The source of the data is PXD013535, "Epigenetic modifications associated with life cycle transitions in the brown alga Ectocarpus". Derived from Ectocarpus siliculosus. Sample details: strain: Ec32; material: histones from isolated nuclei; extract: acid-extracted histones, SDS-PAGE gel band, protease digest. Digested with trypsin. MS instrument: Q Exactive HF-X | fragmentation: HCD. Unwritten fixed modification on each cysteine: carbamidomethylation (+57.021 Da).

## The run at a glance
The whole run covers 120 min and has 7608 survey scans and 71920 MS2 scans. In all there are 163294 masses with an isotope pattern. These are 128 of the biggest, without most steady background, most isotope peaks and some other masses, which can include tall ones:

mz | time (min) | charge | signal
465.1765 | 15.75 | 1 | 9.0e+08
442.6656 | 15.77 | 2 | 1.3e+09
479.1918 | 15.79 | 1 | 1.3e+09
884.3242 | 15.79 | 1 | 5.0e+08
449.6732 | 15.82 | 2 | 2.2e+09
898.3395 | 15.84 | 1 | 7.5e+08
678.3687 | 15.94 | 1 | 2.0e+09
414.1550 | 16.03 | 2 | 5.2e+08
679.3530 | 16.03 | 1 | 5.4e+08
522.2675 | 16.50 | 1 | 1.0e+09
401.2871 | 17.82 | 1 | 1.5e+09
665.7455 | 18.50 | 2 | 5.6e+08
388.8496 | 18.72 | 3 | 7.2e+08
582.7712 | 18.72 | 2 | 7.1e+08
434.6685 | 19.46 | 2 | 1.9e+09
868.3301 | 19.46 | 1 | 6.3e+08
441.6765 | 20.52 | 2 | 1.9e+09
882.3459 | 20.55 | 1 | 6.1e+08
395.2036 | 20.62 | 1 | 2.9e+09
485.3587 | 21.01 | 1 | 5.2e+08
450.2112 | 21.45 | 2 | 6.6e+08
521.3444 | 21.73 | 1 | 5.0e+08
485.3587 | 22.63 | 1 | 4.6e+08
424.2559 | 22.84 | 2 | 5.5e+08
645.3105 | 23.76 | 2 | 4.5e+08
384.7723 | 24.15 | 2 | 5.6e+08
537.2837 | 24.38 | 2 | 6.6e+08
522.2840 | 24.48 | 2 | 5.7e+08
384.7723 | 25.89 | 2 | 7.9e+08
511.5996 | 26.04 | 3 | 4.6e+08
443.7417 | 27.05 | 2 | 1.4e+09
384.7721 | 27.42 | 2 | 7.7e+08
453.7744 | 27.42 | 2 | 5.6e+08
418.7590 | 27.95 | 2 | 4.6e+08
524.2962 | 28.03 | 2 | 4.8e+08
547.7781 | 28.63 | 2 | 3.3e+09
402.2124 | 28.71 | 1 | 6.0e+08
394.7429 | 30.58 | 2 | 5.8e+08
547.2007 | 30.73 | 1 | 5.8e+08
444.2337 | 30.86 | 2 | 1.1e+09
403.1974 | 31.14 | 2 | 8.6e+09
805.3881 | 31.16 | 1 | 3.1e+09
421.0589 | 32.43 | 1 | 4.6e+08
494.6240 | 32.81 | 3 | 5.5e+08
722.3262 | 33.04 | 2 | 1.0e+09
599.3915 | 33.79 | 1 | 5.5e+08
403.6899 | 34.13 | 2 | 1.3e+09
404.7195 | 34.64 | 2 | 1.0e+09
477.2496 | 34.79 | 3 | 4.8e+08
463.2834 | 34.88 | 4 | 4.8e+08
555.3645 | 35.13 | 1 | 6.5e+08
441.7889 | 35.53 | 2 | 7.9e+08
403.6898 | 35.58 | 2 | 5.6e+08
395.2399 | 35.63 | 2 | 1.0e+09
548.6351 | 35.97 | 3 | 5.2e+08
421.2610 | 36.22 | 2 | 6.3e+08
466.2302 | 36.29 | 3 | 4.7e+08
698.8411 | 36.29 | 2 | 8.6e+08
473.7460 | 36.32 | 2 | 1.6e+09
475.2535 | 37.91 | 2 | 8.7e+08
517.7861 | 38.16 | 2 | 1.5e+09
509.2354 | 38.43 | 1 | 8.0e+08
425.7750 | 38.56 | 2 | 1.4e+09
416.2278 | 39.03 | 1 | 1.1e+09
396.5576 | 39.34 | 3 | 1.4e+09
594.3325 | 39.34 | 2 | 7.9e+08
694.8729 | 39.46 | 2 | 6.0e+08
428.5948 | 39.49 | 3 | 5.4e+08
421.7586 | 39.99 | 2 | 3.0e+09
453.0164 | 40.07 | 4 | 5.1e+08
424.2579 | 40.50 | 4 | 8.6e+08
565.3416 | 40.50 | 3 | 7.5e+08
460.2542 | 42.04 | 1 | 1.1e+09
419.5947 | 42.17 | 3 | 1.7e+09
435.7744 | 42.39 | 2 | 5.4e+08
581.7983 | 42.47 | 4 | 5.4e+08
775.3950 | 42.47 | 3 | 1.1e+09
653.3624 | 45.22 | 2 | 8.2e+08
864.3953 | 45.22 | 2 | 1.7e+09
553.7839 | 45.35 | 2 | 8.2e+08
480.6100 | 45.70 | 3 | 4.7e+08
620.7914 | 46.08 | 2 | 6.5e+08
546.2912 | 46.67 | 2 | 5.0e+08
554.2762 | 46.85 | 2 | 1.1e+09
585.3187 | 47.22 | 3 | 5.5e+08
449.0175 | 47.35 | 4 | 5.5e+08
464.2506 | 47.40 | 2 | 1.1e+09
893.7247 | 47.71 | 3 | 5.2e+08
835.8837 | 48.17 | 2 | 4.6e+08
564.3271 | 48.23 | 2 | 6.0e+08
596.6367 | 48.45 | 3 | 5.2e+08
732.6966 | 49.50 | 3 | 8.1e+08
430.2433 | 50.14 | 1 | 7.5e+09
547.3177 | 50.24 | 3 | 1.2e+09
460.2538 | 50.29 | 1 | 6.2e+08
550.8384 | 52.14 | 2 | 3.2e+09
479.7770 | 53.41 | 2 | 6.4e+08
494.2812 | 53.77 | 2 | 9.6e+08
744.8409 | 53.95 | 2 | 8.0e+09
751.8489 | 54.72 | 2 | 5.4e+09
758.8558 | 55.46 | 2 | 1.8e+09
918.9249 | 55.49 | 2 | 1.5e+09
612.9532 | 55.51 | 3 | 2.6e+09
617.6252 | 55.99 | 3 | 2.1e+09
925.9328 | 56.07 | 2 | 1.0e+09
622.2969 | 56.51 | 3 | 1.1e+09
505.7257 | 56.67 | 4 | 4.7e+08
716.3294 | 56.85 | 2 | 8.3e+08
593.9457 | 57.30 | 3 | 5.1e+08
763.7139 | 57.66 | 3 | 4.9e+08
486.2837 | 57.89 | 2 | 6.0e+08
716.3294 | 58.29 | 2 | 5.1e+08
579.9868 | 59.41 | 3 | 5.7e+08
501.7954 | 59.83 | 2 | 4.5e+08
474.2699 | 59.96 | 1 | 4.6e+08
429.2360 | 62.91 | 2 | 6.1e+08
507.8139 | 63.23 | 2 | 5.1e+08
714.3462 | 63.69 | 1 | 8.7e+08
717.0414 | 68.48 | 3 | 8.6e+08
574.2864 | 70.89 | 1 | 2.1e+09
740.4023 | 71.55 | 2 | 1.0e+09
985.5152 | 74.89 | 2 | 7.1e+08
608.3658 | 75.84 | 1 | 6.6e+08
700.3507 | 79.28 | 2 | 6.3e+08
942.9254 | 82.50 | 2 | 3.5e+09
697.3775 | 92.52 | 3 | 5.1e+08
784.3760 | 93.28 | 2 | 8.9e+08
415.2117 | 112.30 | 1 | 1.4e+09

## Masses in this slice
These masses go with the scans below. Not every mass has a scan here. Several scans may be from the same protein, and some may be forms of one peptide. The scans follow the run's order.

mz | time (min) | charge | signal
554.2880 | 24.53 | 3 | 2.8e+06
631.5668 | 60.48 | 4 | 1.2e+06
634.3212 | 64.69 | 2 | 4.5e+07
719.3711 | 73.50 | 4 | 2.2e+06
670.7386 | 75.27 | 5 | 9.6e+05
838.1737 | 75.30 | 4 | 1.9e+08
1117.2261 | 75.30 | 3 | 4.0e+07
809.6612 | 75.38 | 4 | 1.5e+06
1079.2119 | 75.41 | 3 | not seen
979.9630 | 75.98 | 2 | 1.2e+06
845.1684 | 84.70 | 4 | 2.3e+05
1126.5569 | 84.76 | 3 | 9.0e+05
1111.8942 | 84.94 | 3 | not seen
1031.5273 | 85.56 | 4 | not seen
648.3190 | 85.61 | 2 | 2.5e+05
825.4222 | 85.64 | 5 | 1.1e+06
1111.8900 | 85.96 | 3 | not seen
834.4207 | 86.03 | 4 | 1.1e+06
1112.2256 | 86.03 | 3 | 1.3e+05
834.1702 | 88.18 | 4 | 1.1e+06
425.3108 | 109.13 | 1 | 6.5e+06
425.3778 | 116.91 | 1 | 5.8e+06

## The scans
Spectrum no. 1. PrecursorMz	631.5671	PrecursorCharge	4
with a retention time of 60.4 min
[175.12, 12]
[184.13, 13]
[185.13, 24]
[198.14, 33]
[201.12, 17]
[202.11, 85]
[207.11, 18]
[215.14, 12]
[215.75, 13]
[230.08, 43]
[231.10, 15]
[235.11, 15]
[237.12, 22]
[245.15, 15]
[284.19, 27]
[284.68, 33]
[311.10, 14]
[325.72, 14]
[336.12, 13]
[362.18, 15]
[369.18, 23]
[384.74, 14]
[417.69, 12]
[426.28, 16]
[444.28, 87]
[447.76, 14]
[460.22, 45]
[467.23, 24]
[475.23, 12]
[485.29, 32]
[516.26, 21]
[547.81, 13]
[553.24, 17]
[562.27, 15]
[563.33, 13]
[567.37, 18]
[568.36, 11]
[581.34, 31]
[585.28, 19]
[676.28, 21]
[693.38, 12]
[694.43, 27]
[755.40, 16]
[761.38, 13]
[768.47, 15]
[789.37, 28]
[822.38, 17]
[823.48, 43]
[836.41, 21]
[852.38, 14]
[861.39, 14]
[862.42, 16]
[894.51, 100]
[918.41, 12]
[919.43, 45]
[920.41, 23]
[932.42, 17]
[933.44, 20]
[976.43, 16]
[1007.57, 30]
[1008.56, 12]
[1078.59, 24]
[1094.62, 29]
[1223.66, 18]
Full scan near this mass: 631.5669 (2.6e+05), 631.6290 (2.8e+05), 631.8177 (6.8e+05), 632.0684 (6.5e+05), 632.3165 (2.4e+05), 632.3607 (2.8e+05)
Fragment annotation: 444.28 is y4, 581.34 is y5, 694.43 is y6, 823.48 is y7, 894.51 is y8, 447.76 is y8^2, 1007.57 is y9, 1094.62 is y10, 547.81 is y10^2, 1223.66 is y11, 311.10 is b2, 553.24 is b4, 852.38 is b7, 426.28 is y4-18, 563.33 is y5-18, 417.69 is b7-18^2, 336.12 is internal YDG
Proposed sequence: YM(ox)KNPTTYDGLESIAEIHPSIK
How sure: 99%

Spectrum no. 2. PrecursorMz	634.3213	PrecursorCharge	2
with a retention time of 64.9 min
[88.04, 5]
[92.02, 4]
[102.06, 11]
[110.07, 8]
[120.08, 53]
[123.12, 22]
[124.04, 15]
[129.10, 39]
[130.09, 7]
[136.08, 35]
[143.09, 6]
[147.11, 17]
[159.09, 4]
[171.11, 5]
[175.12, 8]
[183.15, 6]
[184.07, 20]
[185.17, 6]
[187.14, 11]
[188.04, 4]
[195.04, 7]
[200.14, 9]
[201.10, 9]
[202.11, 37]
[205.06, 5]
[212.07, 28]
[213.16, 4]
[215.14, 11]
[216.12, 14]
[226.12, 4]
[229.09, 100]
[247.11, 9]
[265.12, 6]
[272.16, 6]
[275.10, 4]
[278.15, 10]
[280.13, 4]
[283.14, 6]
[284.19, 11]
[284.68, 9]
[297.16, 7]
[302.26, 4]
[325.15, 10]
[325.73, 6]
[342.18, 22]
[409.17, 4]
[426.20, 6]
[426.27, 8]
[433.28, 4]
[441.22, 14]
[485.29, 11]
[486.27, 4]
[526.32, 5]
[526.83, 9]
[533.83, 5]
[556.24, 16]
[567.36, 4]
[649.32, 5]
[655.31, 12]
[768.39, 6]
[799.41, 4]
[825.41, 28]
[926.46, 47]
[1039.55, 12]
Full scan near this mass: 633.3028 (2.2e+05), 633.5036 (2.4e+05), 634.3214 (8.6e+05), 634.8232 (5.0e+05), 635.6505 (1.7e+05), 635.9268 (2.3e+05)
Fragment annotation: 147.11 is y1, 278.15 is y2, 441.22 is y3, 556.24 is y4, 655.31 is y5, 768.39 is y6, 825.41 is y7, 926.46 is y8, 1039.55 is y9, 229.09 is b2, 342.18 is b3, 129.10 is y1-18, 130.09 is y1-17, 212.07 is b2-17, 325.15 is b3-17, 426.20 is b4-17, 201.10 is a2, 171.11 is internal GL, 185.17 is internal LV-28, 187.14 is internal IT-28, 213.16 is internal LV, 215.14 is internal IT, 272.16 is internal ITG, 88.04 is Imm-D, 136.08 is Imm-Y
Proposed sequence: NNITGLVDYMK
How sure: 99%

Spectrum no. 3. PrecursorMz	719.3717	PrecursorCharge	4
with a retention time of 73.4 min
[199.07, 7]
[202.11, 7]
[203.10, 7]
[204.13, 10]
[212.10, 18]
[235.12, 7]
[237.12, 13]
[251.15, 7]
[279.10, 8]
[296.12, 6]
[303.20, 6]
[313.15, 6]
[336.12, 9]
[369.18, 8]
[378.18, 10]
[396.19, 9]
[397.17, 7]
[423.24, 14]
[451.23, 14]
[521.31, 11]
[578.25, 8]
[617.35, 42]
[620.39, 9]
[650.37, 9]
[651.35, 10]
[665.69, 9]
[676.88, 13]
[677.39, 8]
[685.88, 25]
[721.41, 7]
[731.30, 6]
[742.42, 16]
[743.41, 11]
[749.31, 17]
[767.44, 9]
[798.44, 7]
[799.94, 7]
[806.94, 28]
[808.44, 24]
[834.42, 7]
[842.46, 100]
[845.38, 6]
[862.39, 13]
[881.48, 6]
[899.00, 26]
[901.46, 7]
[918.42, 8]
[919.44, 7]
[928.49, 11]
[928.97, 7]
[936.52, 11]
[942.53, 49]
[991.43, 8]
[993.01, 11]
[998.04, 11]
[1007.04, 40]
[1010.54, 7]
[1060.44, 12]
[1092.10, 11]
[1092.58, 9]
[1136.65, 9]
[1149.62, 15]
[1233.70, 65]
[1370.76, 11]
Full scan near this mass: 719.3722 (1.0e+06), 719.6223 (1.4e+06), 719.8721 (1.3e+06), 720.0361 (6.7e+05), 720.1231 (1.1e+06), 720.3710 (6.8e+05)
Fragment annotation: 423.24 is y3, 650.37 is y5, 721.41 is y6, 808.44 is y7, 936.52 is y8, 1136.65 is y10, 1233.70 is y11, 617.35 is y11^2, 1370.76 is y12, 685.88 is y12^2, 742.42 is y13^2, 806.94 is y14^2, 842.46 is y15^2, 899.00 is y16^2, 942.53 is y17^2, 1007.04 is y18^2, 1092.10 is y20^2, 1149.62 is y21^2, 212.10 is b2, 313.15 is b3, 749.31 is b7, 862.39 is b8, 991.43 is b9, 676.88 is y12-18^2, 798.44 is y14-17^2, 998.04 is y18-18^2, 296.12 is b3-17, 396.19 is b4-18, 397.17 is b4-17, 731.30 is b7-18, 845.38 is b8-17, 1060.44 is b10-18, 203.10 is internal TT, 235.12 is internal HP, 251.15 is internal IH, 279.10 is internal YD, 336.12 is internal YDG, 451.23 is internal AEIH, 578.25 is internal PTTYD
Proposed sequence: NPTTYDGLESIAEIHPSIKSANIFTR
How sure: 99%

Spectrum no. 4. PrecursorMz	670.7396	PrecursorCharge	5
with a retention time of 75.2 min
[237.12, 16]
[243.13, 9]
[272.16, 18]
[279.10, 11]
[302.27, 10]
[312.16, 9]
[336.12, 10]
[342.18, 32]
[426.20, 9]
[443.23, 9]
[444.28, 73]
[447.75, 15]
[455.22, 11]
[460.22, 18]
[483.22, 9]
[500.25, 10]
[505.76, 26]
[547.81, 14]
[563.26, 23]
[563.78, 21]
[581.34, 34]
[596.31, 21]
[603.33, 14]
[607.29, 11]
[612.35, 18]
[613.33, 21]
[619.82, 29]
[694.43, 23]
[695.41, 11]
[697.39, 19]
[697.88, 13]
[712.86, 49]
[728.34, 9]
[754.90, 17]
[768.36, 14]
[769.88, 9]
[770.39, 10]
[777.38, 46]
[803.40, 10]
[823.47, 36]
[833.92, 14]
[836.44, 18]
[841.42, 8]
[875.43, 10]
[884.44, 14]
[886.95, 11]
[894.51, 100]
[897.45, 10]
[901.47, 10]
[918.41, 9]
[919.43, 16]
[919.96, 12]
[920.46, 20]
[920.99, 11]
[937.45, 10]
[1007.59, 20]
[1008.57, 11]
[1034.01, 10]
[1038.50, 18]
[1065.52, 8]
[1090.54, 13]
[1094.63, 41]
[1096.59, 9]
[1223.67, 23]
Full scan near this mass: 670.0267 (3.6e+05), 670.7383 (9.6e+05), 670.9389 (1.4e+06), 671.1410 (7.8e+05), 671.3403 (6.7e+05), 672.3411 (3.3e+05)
Compared with scan 1, the neutral mass is about 826.42 Da heavier. The peaks in common include scan 1's y6, y7, y8, y8^2, y9, y10, y10^2 and y11.
Fragment annotation: 444.28 is y4, 581.34 is y5, 694.43 is y6, 823.47 is y7, 894.51 is y8, 447.75 is y8^2, 1007.59 is y9, 1094.63 is y10, 547.81 is y10^2, 1223.67 is y11, 697.39 is y13^2, 754.90 is y14^2, 836.44 is y15^2, 886.95 is y16^2, 342.18 is b3, 443.23 is b4, 500.25 is b5, 613.33 is b6, 603.33 is y11-18^2, 426.20 is b4-17, 483.22 is b5-17, 596.31 is b6-17, 243.13 is internal LE, 279.10 is internal DY, 336.12 is internal YDG
Proposed sequence: NNITGLVDYM(ox)KNPTTYDGLESIAEIHPSIK
How sure: 99%

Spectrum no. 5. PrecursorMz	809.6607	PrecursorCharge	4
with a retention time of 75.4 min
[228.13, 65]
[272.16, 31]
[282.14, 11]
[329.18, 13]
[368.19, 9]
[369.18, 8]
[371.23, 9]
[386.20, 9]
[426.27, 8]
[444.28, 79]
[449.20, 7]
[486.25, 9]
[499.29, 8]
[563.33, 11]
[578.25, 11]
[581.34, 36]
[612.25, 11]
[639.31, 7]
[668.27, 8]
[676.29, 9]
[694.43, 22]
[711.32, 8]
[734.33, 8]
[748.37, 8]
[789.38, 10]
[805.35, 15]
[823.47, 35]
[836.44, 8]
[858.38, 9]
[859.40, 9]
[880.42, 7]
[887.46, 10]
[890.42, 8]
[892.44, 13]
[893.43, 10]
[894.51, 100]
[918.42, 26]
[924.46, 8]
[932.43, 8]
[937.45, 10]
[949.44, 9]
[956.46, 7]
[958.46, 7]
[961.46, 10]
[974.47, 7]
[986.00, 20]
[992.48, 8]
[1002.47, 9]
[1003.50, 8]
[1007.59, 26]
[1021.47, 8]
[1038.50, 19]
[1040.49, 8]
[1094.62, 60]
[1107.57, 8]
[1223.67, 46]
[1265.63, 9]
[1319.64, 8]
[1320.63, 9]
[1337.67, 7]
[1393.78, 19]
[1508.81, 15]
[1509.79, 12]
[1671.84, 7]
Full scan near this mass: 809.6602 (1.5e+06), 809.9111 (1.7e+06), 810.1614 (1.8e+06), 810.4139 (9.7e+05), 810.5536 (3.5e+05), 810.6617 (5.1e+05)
Relative to scan 4, this peptide measures about 114.05 Da lighter. Recurring here: scan 4's y5, y6, y7, y8, y9, y10, y11 and y15^2. Moved by the same mass: scan 4's b3 to 228.13 (b2 here), b4 to 329.18 (b3 here), b5 to 386.20 (b4 here), b6 to 499.29 (b5 here).
Fragment annotation: 444.28 is y4, 581.34 is y5, 694.43 is y6, 823.47 is y7, 894.51 is y8, 1007.59 is y9, 1094.62 is y10, 1223.67 is y11, 1393.78 is y13, 1508.81 is y14, 836.44 is y15^2, 1319.64 is y23^2, 1003.50 is y27^3, 228.13 is b2, 329.18 is b3, 386.20 is b4, 499.29 is b5, 1265.63 is b11, 426.27 is y4-18, 563.33 is y5-18, 368.19 is b4-18, 369.18 is b4-17, 272.16 is internal ITG, 371.23 is internal TGLV, 578.25 is internal PTTYD
Proposed sequence: NITGLVDYM(ox)KNPTTYDGLESIAEIHPSIK
How sure: 99%

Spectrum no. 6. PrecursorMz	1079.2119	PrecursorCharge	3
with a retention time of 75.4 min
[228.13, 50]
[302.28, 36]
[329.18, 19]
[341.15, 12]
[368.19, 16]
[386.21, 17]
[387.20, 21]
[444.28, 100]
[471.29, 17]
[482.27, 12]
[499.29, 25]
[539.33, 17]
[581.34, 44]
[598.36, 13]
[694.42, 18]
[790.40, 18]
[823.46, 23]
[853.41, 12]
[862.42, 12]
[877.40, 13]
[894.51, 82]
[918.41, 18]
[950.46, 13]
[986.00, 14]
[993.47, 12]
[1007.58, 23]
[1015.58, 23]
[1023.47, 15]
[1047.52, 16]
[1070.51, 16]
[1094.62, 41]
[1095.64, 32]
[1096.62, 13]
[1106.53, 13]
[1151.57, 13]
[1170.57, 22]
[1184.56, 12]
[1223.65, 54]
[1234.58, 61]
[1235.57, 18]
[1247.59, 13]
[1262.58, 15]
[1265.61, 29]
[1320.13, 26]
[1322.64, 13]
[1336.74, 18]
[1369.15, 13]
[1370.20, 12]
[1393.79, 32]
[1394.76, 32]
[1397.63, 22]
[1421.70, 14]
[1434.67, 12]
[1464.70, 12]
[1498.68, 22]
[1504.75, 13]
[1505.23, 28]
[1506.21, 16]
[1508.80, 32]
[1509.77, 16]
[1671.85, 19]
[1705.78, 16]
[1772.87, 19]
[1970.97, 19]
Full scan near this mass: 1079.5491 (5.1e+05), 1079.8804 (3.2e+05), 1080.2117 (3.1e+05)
Same neutral mass as scan 5, at another charge and at about the same time. Shared peaks include that scan's y6, y7, y8, y9, y10, y11, y13 and y14.
Fragment annotation: 444.28 is y4, 581.34 is y5, 694.42 is y6, 823.46 is y7, 894.51 is y8, 1007.58 is y9, 1094.62 is y10, 1223.65 is y11, 1336.74 is y12, 1393.79 is y13, 1508.80 is y14, 1671.85 is y15, 1970.97 is y18, 986.00 is y18^2, 1369.15 is y24^2, 1504.75 is y27^2, 228.13 is b2, 329.18 is b3, 386.21 is b4, 499.29 is b5, 598.36 is b6, 1023.47 is b9, 1151.57 is b10, 1265.61 is b11, 950.46 is b17^2, 368.19 is b4-18, 482.27 is b5-17, 1247.59 is b11-18, 1106.53 is b20-17^2, 1262.58 is b23-18^2, 471.29 is a5
Proposed sequence: NITGLVDYM(ox)KNPTTYDGLESIAEIHPSIK
How sure: 99%

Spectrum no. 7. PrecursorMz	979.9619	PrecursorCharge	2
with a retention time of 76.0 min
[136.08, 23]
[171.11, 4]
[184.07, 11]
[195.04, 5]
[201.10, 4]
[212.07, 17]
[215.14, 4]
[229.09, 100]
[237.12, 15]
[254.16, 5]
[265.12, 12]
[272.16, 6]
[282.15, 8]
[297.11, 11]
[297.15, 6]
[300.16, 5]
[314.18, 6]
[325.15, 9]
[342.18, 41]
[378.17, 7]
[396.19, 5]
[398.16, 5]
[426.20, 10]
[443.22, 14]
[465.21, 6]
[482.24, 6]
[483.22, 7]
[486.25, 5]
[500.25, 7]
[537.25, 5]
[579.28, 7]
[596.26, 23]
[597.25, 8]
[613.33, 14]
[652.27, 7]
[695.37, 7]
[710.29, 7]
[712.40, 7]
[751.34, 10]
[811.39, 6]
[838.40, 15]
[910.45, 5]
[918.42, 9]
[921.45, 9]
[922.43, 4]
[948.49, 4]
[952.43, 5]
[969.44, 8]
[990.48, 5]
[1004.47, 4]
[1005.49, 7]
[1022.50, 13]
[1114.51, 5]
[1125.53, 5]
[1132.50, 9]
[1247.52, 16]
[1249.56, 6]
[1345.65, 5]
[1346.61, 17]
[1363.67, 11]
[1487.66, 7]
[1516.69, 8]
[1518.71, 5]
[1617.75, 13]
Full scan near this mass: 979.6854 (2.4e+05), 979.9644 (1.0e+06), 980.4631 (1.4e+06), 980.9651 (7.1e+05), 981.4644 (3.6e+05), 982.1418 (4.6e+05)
Compared with scan 2, this peptide measures about 691.28 Da heavier. The peaks in common include scan 2's b2 and b3. Moved by the same mass: that scan's y1 to 838.40 (y7 here), y2 to 969.44 (y8 here), y3 to 1132.50 (y9 here), y4 to 1247.52 (y10 here), y5 to 1346.61 (y11 here).
Fragment annotation: 297.11 is y2, 398.16 is y3, 596.26 is y5, 710.29 is y6, 838.40 is y7, 969.44 is y8, 1132.50 is y9, 1247.52 is y10, 1346.61 is y11, 1516.69 is y13, 1617.75 is y14, 229.09 is b2, 342.18 is b3, 443.22 is b4, 500.25 is b5, 613.33 is b6, 712.40 is b7, 990.48 is b9, 1363.67 is b12, 1114.51 is y9-18, 212.07 is b2-17, 325.15 is b3-17, 426.20 is b4-17, 482.24 is b5-18, 483.22 is b5-17, 695.37 is b7-17, 1345.65 is b12-18, 201.10 is a2, 314.18 is a3, 171.11 is internal GL, 215.14 is internal IT, 237.12 is internal TY-28, 265.12 is internal TY, 272.16 is internal ITG, 282.15 is internal PTT-18, 300.16 is internal PTT, 537.25 is internal YMKN, 136.08 is Imm-Y
Proposed sequence: NNITGLVDYMKNPTTYD
How sure: 99%

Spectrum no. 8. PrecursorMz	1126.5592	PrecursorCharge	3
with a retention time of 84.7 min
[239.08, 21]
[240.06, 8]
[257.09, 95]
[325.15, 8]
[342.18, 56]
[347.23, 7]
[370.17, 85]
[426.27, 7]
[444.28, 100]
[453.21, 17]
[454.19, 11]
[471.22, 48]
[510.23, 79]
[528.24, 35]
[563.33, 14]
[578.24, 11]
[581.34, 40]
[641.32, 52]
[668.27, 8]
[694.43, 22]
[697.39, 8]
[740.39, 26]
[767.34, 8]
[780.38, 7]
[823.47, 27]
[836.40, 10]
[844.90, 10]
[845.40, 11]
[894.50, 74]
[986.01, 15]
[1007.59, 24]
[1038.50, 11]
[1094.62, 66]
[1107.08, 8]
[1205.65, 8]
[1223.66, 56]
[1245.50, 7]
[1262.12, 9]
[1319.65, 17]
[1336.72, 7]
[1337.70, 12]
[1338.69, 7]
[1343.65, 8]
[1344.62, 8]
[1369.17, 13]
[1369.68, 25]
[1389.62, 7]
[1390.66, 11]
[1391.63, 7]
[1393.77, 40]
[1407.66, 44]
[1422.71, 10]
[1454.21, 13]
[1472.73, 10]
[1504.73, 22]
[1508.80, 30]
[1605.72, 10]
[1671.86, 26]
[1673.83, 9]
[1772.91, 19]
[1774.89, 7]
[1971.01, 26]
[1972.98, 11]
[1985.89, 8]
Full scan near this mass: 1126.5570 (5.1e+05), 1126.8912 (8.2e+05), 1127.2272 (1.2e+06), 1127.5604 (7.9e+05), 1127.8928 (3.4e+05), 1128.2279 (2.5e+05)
Against scan 4, this peptide measures about 27.99 Da heavier. Recurring here: scan 4's y5, y6, y7, y8, y9, y10, y11 and y13^2. Moved by the same mass: that scan's b3 to 370.17, b4 to 471.22, b5 to 528.24, b6 to 641.32.
Fragment annotation: 347.23 is y3, 444.28 is y4, 581.34 is y5, 694.43 is y6, 823.47 is y7, 894.50 is y8, 1007.59 is y9, 1094.62 is y10, 1223.66 is y11, 1393.77 is y13, 697.39 is y13^2, 1508.80 is y14, 1671.86 is y15, 1772.91 is y16, 1971.01 is y18, 986.01 is y18^2, 1107.08 is y20^2, 1262.12 is y22^2, 1319.65 is y23^2, 1369.17 is y24^2, 257.09 is b2, 370.17 is b3, 471.22 is b4, 528.24 is b5, 641.32 is b6, 740.39 is b7, 1407.66 is b12, 426.27 is y4-18, 563.33 is y5-18, 1205.65 is y11-18, 239.08 is b2-18, 240.06 is b2-17, 453.21 is b4-18, 454.19 is b4-17, 510.23 is b5-18, 844.90 is b15-18^2, 1390.66 is b25-17^2, 342.18 is a3, 845.40 is b15-18^2 M+1, 1369.68 is y24^2 M+1
Proposed sequence: (fo)-NNITGLVDYM(ox)KNPTTYDGLESIAEIHPSIK
How sure: 90%

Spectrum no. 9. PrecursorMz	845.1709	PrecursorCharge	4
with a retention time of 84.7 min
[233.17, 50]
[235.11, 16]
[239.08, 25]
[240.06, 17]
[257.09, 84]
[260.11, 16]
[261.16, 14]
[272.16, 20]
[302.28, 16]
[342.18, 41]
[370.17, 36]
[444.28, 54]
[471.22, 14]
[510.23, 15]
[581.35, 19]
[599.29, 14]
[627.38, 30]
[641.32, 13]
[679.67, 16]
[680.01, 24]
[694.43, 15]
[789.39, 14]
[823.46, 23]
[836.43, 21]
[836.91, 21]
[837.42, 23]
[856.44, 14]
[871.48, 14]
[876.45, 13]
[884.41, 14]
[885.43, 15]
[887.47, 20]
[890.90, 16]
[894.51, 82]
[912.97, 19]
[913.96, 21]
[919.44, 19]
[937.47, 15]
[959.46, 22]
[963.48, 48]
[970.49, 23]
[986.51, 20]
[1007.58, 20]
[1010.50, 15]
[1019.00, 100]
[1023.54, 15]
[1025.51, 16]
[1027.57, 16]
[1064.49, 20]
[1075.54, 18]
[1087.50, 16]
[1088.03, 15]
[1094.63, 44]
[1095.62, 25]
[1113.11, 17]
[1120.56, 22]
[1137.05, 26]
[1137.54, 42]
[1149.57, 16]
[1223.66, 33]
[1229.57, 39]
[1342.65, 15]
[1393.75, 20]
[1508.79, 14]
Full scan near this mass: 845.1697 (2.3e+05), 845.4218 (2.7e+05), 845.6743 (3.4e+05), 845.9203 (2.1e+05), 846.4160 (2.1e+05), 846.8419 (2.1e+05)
The same neutral mass as scan 8, at another charge and at about the same time. Shared peaks include that scan's y6, y7, y8, y9, y10, y11, y13 and y14.
Fragment annotation: 444.28 is y4, 581.35 is y5, 694.43 is y6, 823.46 is y7, 894.51 is y8, 1007.58 is y9, 1094.63 is y10, 1223.66 is y11, 1393.75 is y13, 1508.79 is y14, 836.43 is y15^2, 937.47 is y17^2, 257.09 is b2, 370.17 is b3, 471.22 is b4, 641.32 is b6, 239.08 is b2-18, 240.06 is b2-17, 510.23 is b5-18, 837.42 is b8-18, 342.18 is a3
Proposed sequence: (fo)-NNITGLVDYM(ox)KNPTTYDGLESIAEIHPSIK
How sure: 85%
Other contenders: something else (prob. 15%)

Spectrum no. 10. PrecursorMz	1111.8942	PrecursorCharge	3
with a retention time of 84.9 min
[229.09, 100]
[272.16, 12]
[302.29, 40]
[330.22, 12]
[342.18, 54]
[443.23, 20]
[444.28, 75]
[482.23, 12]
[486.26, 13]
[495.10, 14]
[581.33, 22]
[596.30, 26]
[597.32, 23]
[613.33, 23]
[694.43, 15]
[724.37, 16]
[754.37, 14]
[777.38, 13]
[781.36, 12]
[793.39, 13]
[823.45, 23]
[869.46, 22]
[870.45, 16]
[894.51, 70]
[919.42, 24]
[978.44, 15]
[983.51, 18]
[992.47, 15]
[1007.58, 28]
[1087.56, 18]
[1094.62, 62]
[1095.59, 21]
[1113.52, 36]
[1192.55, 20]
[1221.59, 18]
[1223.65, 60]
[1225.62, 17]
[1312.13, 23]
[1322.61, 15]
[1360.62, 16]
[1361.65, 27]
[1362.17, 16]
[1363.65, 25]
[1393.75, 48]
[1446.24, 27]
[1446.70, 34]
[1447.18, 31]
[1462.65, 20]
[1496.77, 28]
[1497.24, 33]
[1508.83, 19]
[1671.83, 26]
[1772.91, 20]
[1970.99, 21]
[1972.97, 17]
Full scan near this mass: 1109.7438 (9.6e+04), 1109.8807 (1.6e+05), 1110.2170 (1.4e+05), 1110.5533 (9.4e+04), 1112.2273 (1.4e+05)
Relative to scan 4, the neutral mass is about 16.00 Da lighter. The peaks in common include scan 4's y4, y5, y6, y7, y8, y9, y10 and y11.
Fragment annotation: 444.28 is y4, 581.33 is y5, 694.43 is y6, 823.45 is y7, 894.51 is y8, 1007.58 is y9, 1094.62 is y10, 1223.65 is y11, 1393.75 is y13, 1671.83 is y15, 1772.91 is y16, 1970.99 is y18, 1446.24 is y26^2, 1496.77 is y27^2, 229.09 is b2, 342.18 is b3, 443.23 is b4, 613.33 is b6, 1363.65 is b12, 482.23 is b5-18, 596.30 is b6-17, 1312.13 is b24-17^2, 272.16 is internal ITG
Proposed sequence: NNITGLVDYMKNPTTYDGLESIAEIHPSIK
How sure: 99%

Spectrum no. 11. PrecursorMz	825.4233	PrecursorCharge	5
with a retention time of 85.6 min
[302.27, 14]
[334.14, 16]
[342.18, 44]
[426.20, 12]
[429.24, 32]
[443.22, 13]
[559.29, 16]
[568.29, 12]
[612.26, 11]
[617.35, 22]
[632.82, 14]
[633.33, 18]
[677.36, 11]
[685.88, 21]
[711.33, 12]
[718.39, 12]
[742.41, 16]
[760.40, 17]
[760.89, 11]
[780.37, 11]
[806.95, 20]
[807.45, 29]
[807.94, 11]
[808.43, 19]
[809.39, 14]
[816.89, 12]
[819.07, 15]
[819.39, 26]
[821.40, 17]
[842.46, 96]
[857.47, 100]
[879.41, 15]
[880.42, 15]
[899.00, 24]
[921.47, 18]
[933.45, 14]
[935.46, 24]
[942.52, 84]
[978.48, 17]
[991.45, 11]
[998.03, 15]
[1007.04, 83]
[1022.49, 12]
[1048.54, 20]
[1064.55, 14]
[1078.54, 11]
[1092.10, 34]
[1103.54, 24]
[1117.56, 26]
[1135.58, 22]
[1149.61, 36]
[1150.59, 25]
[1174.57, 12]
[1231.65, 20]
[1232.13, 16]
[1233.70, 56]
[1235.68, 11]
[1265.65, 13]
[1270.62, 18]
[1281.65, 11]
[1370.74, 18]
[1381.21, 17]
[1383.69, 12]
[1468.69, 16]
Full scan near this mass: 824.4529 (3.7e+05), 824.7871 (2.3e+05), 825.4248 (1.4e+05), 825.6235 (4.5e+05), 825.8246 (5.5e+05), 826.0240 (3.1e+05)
Against scan 10, this peptide measures about 789.42 Da heavier. The peaks in common include that scan's b3 and b4. Moved by the same mass: that scan's y4 to 1233.70 (y11 here), y5 to 1370.74 (y12 here).
Fragment annotation: 808.43 is y7, 1233.70 is y11, 617.35 is y11^2, 1370.74 is y12, 685.88 is y12^2, 742.41 is y13^2, 806.95 is y14^2, 842.46 is y15^2, 899.00 is y16^2, 942.52 is y17^2, 1007.04 is y18^2, 1092.10 is y20^2, 1149.61 is y21^2, 1281.65 is y23^2, 342.18 is b3, 443.22 is b4, 633.33 is y5-17, 677.36 is y12-17^2, 998.03 is y18-18^2, 426.20 is b4-17, 1103.54 is b10-18, 807.45 is y14^2 M+1
Proposed sequence: NNITGLVDYMKNPTTYDGLESIAEIHPSIKSANIFTR
How sure: 90%

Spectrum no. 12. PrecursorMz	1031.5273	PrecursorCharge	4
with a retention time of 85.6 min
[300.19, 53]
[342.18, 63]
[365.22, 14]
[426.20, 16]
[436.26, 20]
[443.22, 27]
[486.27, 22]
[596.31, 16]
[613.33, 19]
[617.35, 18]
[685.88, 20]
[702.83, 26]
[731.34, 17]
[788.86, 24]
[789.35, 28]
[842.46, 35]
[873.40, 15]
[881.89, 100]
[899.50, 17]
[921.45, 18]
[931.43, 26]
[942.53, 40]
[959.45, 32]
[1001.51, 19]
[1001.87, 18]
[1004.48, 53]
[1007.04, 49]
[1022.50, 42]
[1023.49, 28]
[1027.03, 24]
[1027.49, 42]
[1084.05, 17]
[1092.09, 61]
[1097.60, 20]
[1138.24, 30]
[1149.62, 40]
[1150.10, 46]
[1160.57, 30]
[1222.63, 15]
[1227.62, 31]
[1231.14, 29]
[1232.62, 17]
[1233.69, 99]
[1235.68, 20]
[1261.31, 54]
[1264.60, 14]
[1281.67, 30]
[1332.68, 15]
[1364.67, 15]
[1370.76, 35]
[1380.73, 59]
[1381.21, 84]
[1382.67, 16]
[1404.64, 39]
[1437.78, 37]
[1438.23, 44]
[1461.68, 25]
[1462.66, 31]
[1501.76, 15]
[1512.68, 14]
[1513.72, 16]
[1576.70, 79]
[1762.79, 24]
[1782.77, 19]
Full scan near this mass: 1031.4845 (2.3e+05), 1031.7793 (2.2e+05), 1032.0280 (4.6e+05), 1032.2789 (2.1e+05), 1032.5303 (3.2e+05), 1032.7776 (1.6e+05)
Same neutral mass as scan 11, at another charge and at about the same time. The peaks in common include that scan's y12, y12^2, y15^2, y17^2, y18^2, y20^2, y21^2 and y23^2.
Fragment annotation: 1233.69 is y11, 617.35 is y11^2, 1370.76 is y12, 685.88 is y12^2, 842.46 is y15^2, 942.53 is y17^2, 1007.04 is y18^2, 1092.09 is y20^2, 1149.62 is y21^2, 1231.14 is y22^2, 1281.67 is y23^2, 1380.73 is y25^2, 1501.76 is y27^2, 1227.62 is y33^3, 1261.31 is y34^3, 342.18 is b3, 443.22 is b4, 613.33 is b6, 1222.63 is y22-17^2, 426.20 is b4-17, 596.31 is b6-17, 1027.03 is p-18^4
Proposed sequence: NNITGLVDYMKNPTTYDGLESIAEIHPSIKSANIFTR
How sure: 90%
Likely interfering peptide: TVVWNGPM(ox)GVFEYEAFAK, 2+, precursor 1030.99. Ions: 300.19 is b3, 365.22 is y3, 436.26 is y4, 486.27 is b4, 1004.48 is y8, 1160.57 is y10, 1404.64 is y12, 1461.68 is y13

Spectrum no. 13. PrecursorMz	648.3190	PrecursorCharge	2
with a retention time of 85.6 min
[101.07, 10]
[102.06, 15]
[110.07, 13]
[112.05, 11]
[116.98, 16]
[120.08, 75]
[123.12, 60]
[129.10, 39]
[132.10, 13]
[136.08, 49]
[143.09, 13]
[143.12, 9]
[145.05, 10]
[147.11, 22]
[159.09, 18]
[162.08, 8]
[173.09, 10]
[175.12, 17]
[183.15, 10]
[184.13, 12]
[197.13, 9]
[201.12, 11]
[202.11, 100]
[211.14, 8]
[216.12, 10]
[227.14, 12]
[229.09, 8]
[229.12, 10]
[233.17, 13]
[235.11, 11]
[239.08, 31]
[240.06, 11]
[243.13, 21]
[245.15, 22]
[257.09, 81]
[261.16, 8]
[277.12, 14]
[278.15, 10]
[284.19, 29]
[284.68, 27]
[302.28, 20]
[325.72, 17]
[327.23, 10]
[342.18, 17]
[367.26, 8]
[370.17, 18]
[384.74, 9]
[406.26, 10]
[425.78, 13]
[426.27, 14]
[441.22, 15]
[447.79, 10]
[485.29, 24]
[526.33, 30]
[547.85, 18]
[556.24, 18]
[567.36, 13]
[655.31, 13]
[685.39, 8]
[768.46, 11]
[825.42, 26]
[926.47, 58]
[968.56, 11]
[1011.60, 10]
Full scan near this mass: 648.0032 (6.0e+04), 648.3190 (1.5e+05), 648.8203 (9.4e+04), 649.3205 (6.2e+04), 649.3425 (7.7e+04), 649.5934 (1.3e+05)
Compared with scan 2, the neutral mass is about 28.00 Da heavier. Shared peaks include that scan's y1, y2, y3, y4, y5, y7 and y8. Shifted by that mass: scan 2's b2 to 257.09, b3 to 370.17.
Fragment annotation: 147.11 is y1, 278.15 is y2, 441.22 is y3, 556.24 is y4, 655.31 is y5, 825.42 is y7, 926.47 is y8, 257.09 is b2, 370.17 is b3, 129.10 is y1-18, 239.08 is b2-18, 240.06 is b2-17, 229.09 is a2, 342.18 is a3, 136.08 is Imm-Y
Proposed sequence: (fo)-NNITGLVDYMK
How sure: 85%
Other contenders: something else (prob. 15%)

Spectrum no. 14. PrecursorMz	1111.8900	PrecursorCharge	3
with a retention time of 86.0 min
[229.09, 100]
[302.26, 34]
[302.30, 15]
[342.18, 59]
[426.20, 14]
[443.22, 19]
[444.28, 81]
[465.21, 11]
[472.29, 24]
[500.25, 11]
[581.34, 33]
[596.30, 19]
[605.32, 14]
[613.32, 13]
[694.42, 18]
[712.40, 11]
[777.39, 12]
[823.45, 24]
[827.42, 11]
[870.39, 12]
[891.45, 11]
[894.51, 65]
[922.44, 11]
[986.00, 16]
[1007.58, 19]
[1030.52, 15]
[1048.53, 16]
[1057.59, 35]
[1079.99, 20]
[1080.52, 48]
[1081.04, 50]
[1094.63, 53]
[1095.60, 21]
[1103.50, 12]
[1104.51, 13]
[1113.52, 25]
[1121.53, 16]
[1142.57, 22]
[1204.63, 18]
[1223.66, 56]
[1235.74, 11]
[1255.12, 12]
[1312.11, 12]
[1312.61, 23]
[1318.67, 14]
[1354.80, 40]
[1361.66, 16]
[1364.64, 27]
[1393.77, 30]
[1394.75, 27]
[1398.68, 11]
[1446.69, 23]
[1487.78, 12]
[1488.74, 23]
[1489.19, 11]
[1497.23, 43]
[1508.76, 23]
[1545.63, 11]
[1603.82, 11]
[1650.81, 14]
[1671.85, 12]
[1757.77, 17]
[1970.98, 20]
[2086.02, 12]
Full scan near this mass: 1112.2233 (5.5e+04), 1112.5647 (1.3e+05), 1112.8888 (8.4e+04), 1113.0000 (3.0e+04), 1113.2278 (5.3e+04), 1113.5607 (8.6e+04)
Same precursor as scan 10. Recurring here: scan 10's y7, y8, y9, y10, y11, y13, y15 and y18.
Fragment annotation: 444.28 is y4, 581.34 is y5, 694.42 is y6, 823.45 is y7, 894.51 is y8, 1007.58 is y9, 1094.63 is y10, 1223.66 is y11, 1393.77 is y13, 1671.85 is y15, 1970.98 is y18, 986.00 is y18^2, 229.09 is b2, 342.18 is b3, 443.22 is b4, 500.25 is b5, 613.32 is b6, 712.40 is b7, 827.42 is b8, 1121.53 is b10, 426.20 is b4-17, 596.30 is b6-17, 1103.50 is b10-18, 1104.51 is b10-17, 1312.11 is b24-17^2, 1312.61 is b24-17^2 M+1
Proposed sequence: NNITGLVDYMKNPTTYDGLESIAEIHPSIK
How sure: 99%

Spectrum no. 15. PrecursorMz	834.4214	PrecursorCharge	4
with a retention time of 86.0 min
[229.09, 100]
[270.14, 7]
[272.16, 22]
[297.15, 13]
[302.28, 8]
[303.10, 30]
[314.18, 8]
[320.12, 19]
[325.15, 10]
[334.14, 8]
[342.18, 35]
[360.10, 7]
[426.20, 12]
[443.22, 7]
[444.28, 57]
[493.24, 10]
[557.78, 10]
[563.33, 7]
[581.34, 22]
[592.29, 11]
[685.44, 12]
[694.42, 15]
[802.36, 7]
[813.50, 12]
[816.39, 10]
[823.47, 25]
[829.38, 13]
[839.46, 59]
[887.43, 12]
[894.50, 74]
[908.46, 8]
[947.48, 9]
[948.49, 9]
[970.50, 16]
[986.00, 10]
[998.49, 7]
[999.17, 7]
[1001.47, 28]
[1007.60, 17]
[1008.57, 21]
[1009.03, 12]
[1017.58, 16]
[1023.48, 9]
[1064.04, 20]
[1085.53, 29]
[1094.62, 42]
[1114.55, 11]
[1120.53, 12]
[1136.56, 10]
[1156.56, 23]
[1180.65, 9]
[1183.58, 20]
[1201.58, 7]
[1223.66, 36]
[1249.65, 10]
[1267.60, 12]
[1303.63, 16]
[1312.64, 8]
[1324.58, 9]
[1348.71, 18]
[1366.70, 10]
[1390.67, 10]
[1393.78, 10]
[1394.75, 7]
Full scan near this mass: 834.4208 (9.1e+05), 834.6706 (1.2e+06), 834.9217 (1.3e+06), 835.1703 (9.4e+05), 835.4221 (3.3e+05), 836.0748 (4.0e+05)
Fragment annotation: 444.28 is y4, 581.34 is y5, 694.42 is y6, 823.47 is y7, 894.50 is y8, 1007.60 is y9, 1094.62 is y10, 1223.66 is y11, 1393.78 is y13, 986.00 is y18^2, 229.09 is b2, 342.18 is b3, 443.22 is b4, 1120.53 is b20^2, 563.33 is y5-18, 325.15 is b3-17, 426.20 is b4-17, 314.18 is a3, 272.16 is internal ITG
Proposed sequence: NNITGLVDYMKNPTTYDGLESIAEIHPSIK as its M+1 isotope
How sure: 85%
Other contenders: NNITGLVDYMKN(deam)PTTYDGLESIAEIHPSIK (prob. 5%)
A deamidated peptide is hard to tell from a heavier isotope of the unmodified one.

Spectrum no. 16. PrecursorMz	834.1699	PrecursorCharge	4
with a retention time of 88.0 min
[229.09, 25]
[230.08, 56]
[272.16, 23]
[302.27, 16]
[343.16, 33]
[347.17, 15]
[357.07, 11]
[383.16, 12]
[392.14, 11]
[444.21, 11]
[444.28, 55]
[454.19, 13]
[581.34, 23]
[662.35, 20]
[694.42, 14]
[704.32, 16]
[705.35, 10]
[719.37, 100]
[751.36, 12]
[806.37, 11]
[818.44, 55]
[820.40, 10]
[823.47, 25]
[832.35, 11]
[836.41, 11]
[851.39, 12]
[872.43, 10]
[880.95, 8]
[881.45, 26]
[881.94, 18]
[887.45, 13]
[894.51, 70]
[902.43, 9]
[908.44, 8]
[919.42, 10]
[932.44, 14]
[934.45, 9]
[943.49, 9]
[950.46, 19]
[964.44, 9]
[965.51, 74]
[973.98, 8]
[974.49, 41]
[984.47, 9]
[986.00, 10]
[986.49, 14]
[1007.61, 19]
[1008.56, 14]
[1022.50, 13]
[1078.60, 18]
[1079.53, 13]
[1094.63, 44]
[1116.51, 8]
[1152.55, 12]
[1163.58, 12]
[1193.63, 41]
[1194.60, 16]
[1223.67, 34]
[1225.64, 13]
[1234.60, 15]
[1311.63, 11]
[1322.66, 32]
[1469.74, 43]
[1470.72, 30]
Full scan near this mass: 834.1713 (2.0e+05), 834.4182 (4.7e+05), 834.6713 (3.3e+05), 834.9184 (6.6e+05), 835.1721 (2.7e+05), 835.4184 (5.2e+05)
Same neutral mass as scan 14, in a different charge state, but 2 min later. Shared peaks include scan 14's y4, y5, y6, y7, y8, y10, y11 and y18^2.
Fragment annotation: 444.28 is y4, 581.34 is y5, 694.42 is y6, 823.47 is y7, 894.51 is y8, 1094.63 is y10, 1223.67 is y11, 986.00 is y18^2, 836.41 is y22^3, 1311.63 is y23^2, 229.09 is b2, 1163.58 is y21-18^2, 272.16 is internal ITG, 986.49 is y18^2 M+1
Proposed sequence: NNITGLVDYMKNPTTYDGLESIAEIHPSIK
How sure: 90%

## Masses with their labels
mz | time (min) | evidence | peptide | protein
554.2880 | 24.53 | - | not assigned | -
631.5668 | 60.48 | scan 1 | YM(ox)KNPTTYDGLESIAEIHPSIK | psbV
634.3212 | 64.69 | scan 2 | NNITGLVDYMK | psbV
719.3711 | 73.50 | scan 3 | NPTTYDGLESIAEIHPSIKSANIFTR | psbV
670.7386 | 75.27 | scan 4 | NNITGLVDYM(ox)KNPTTYDGLESIAEIHPSIK | psbV
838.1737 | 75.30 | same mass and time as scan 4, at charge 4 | NNITGLVDYM(ox)KNPTTYDGLESIAEIHPSIK | psbV
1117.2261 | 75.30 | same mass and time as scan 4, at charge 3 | NNITGLVDYM(ox)KNPTTYDGLESIAEIHPSIK | psbV
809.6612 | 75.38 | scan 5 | NITGLVDYM(ox)KNPTTYDGLESIAEIHPSIK | psbV
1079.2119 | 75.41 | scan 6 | NITGLVDYM(ox)KNPTTYDGLESIAEIHPSIK | psbV
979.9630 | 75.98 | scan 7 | NNITGLVDYMKNPTTYD | psbV
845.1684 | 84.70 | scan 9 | (fo)-NNITGLVDYM(ox)KNPTTYDGLESIAEIHPSIK | psbV
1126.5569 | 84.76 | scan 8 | (fo)-NNITGLVDYM(ox)KNPTTYDGLESIAEIHPSIK | psbV
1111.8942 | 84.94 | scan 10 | NNITGLVDYMKNPTTYDGLESIAEIHPSIK | psbV
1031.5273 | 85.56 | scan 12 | NNITGLVDYMKNPTTYDGLESIAEIHPSIKSANIFTR | psbV
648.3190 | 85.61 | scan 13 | (fo)-NNITGLVDYMK | psbV
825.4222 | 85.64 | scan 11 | NNITGLVDYMKNPTTYDGLESIAEIHPSIKSANIFTR | psbV
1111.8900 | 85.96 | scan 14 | NNITGLVDYMKNPTTYDGLESIAEIHPSIK | psbV
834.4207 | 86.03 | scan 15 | NNITGLVDYMKNPTTYDGLESIAEIHPSIK as its M+1 isotope | psbV
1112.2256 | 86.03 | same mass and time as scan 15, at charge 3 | NNITGLVDYMKNPTTYDGLESIAEIHPSIK as its M+1 isotope | psbV
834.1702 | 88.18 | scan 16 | NNITGLVDYMKNPTTYDGLESIAEIHPSIK | psbV
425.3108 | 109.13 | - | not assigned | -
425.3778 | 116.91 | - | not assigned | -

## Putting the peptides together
- Scans 1, 2, 3, 4, 5, 6, 7, 8, 9, 10, 11, 12, 13, 14, 15 and 16: 7 peptides of Photosystem II extrinsic protein V (psbV, D1J771). These scans cover residues 91-127 of its 161 residues.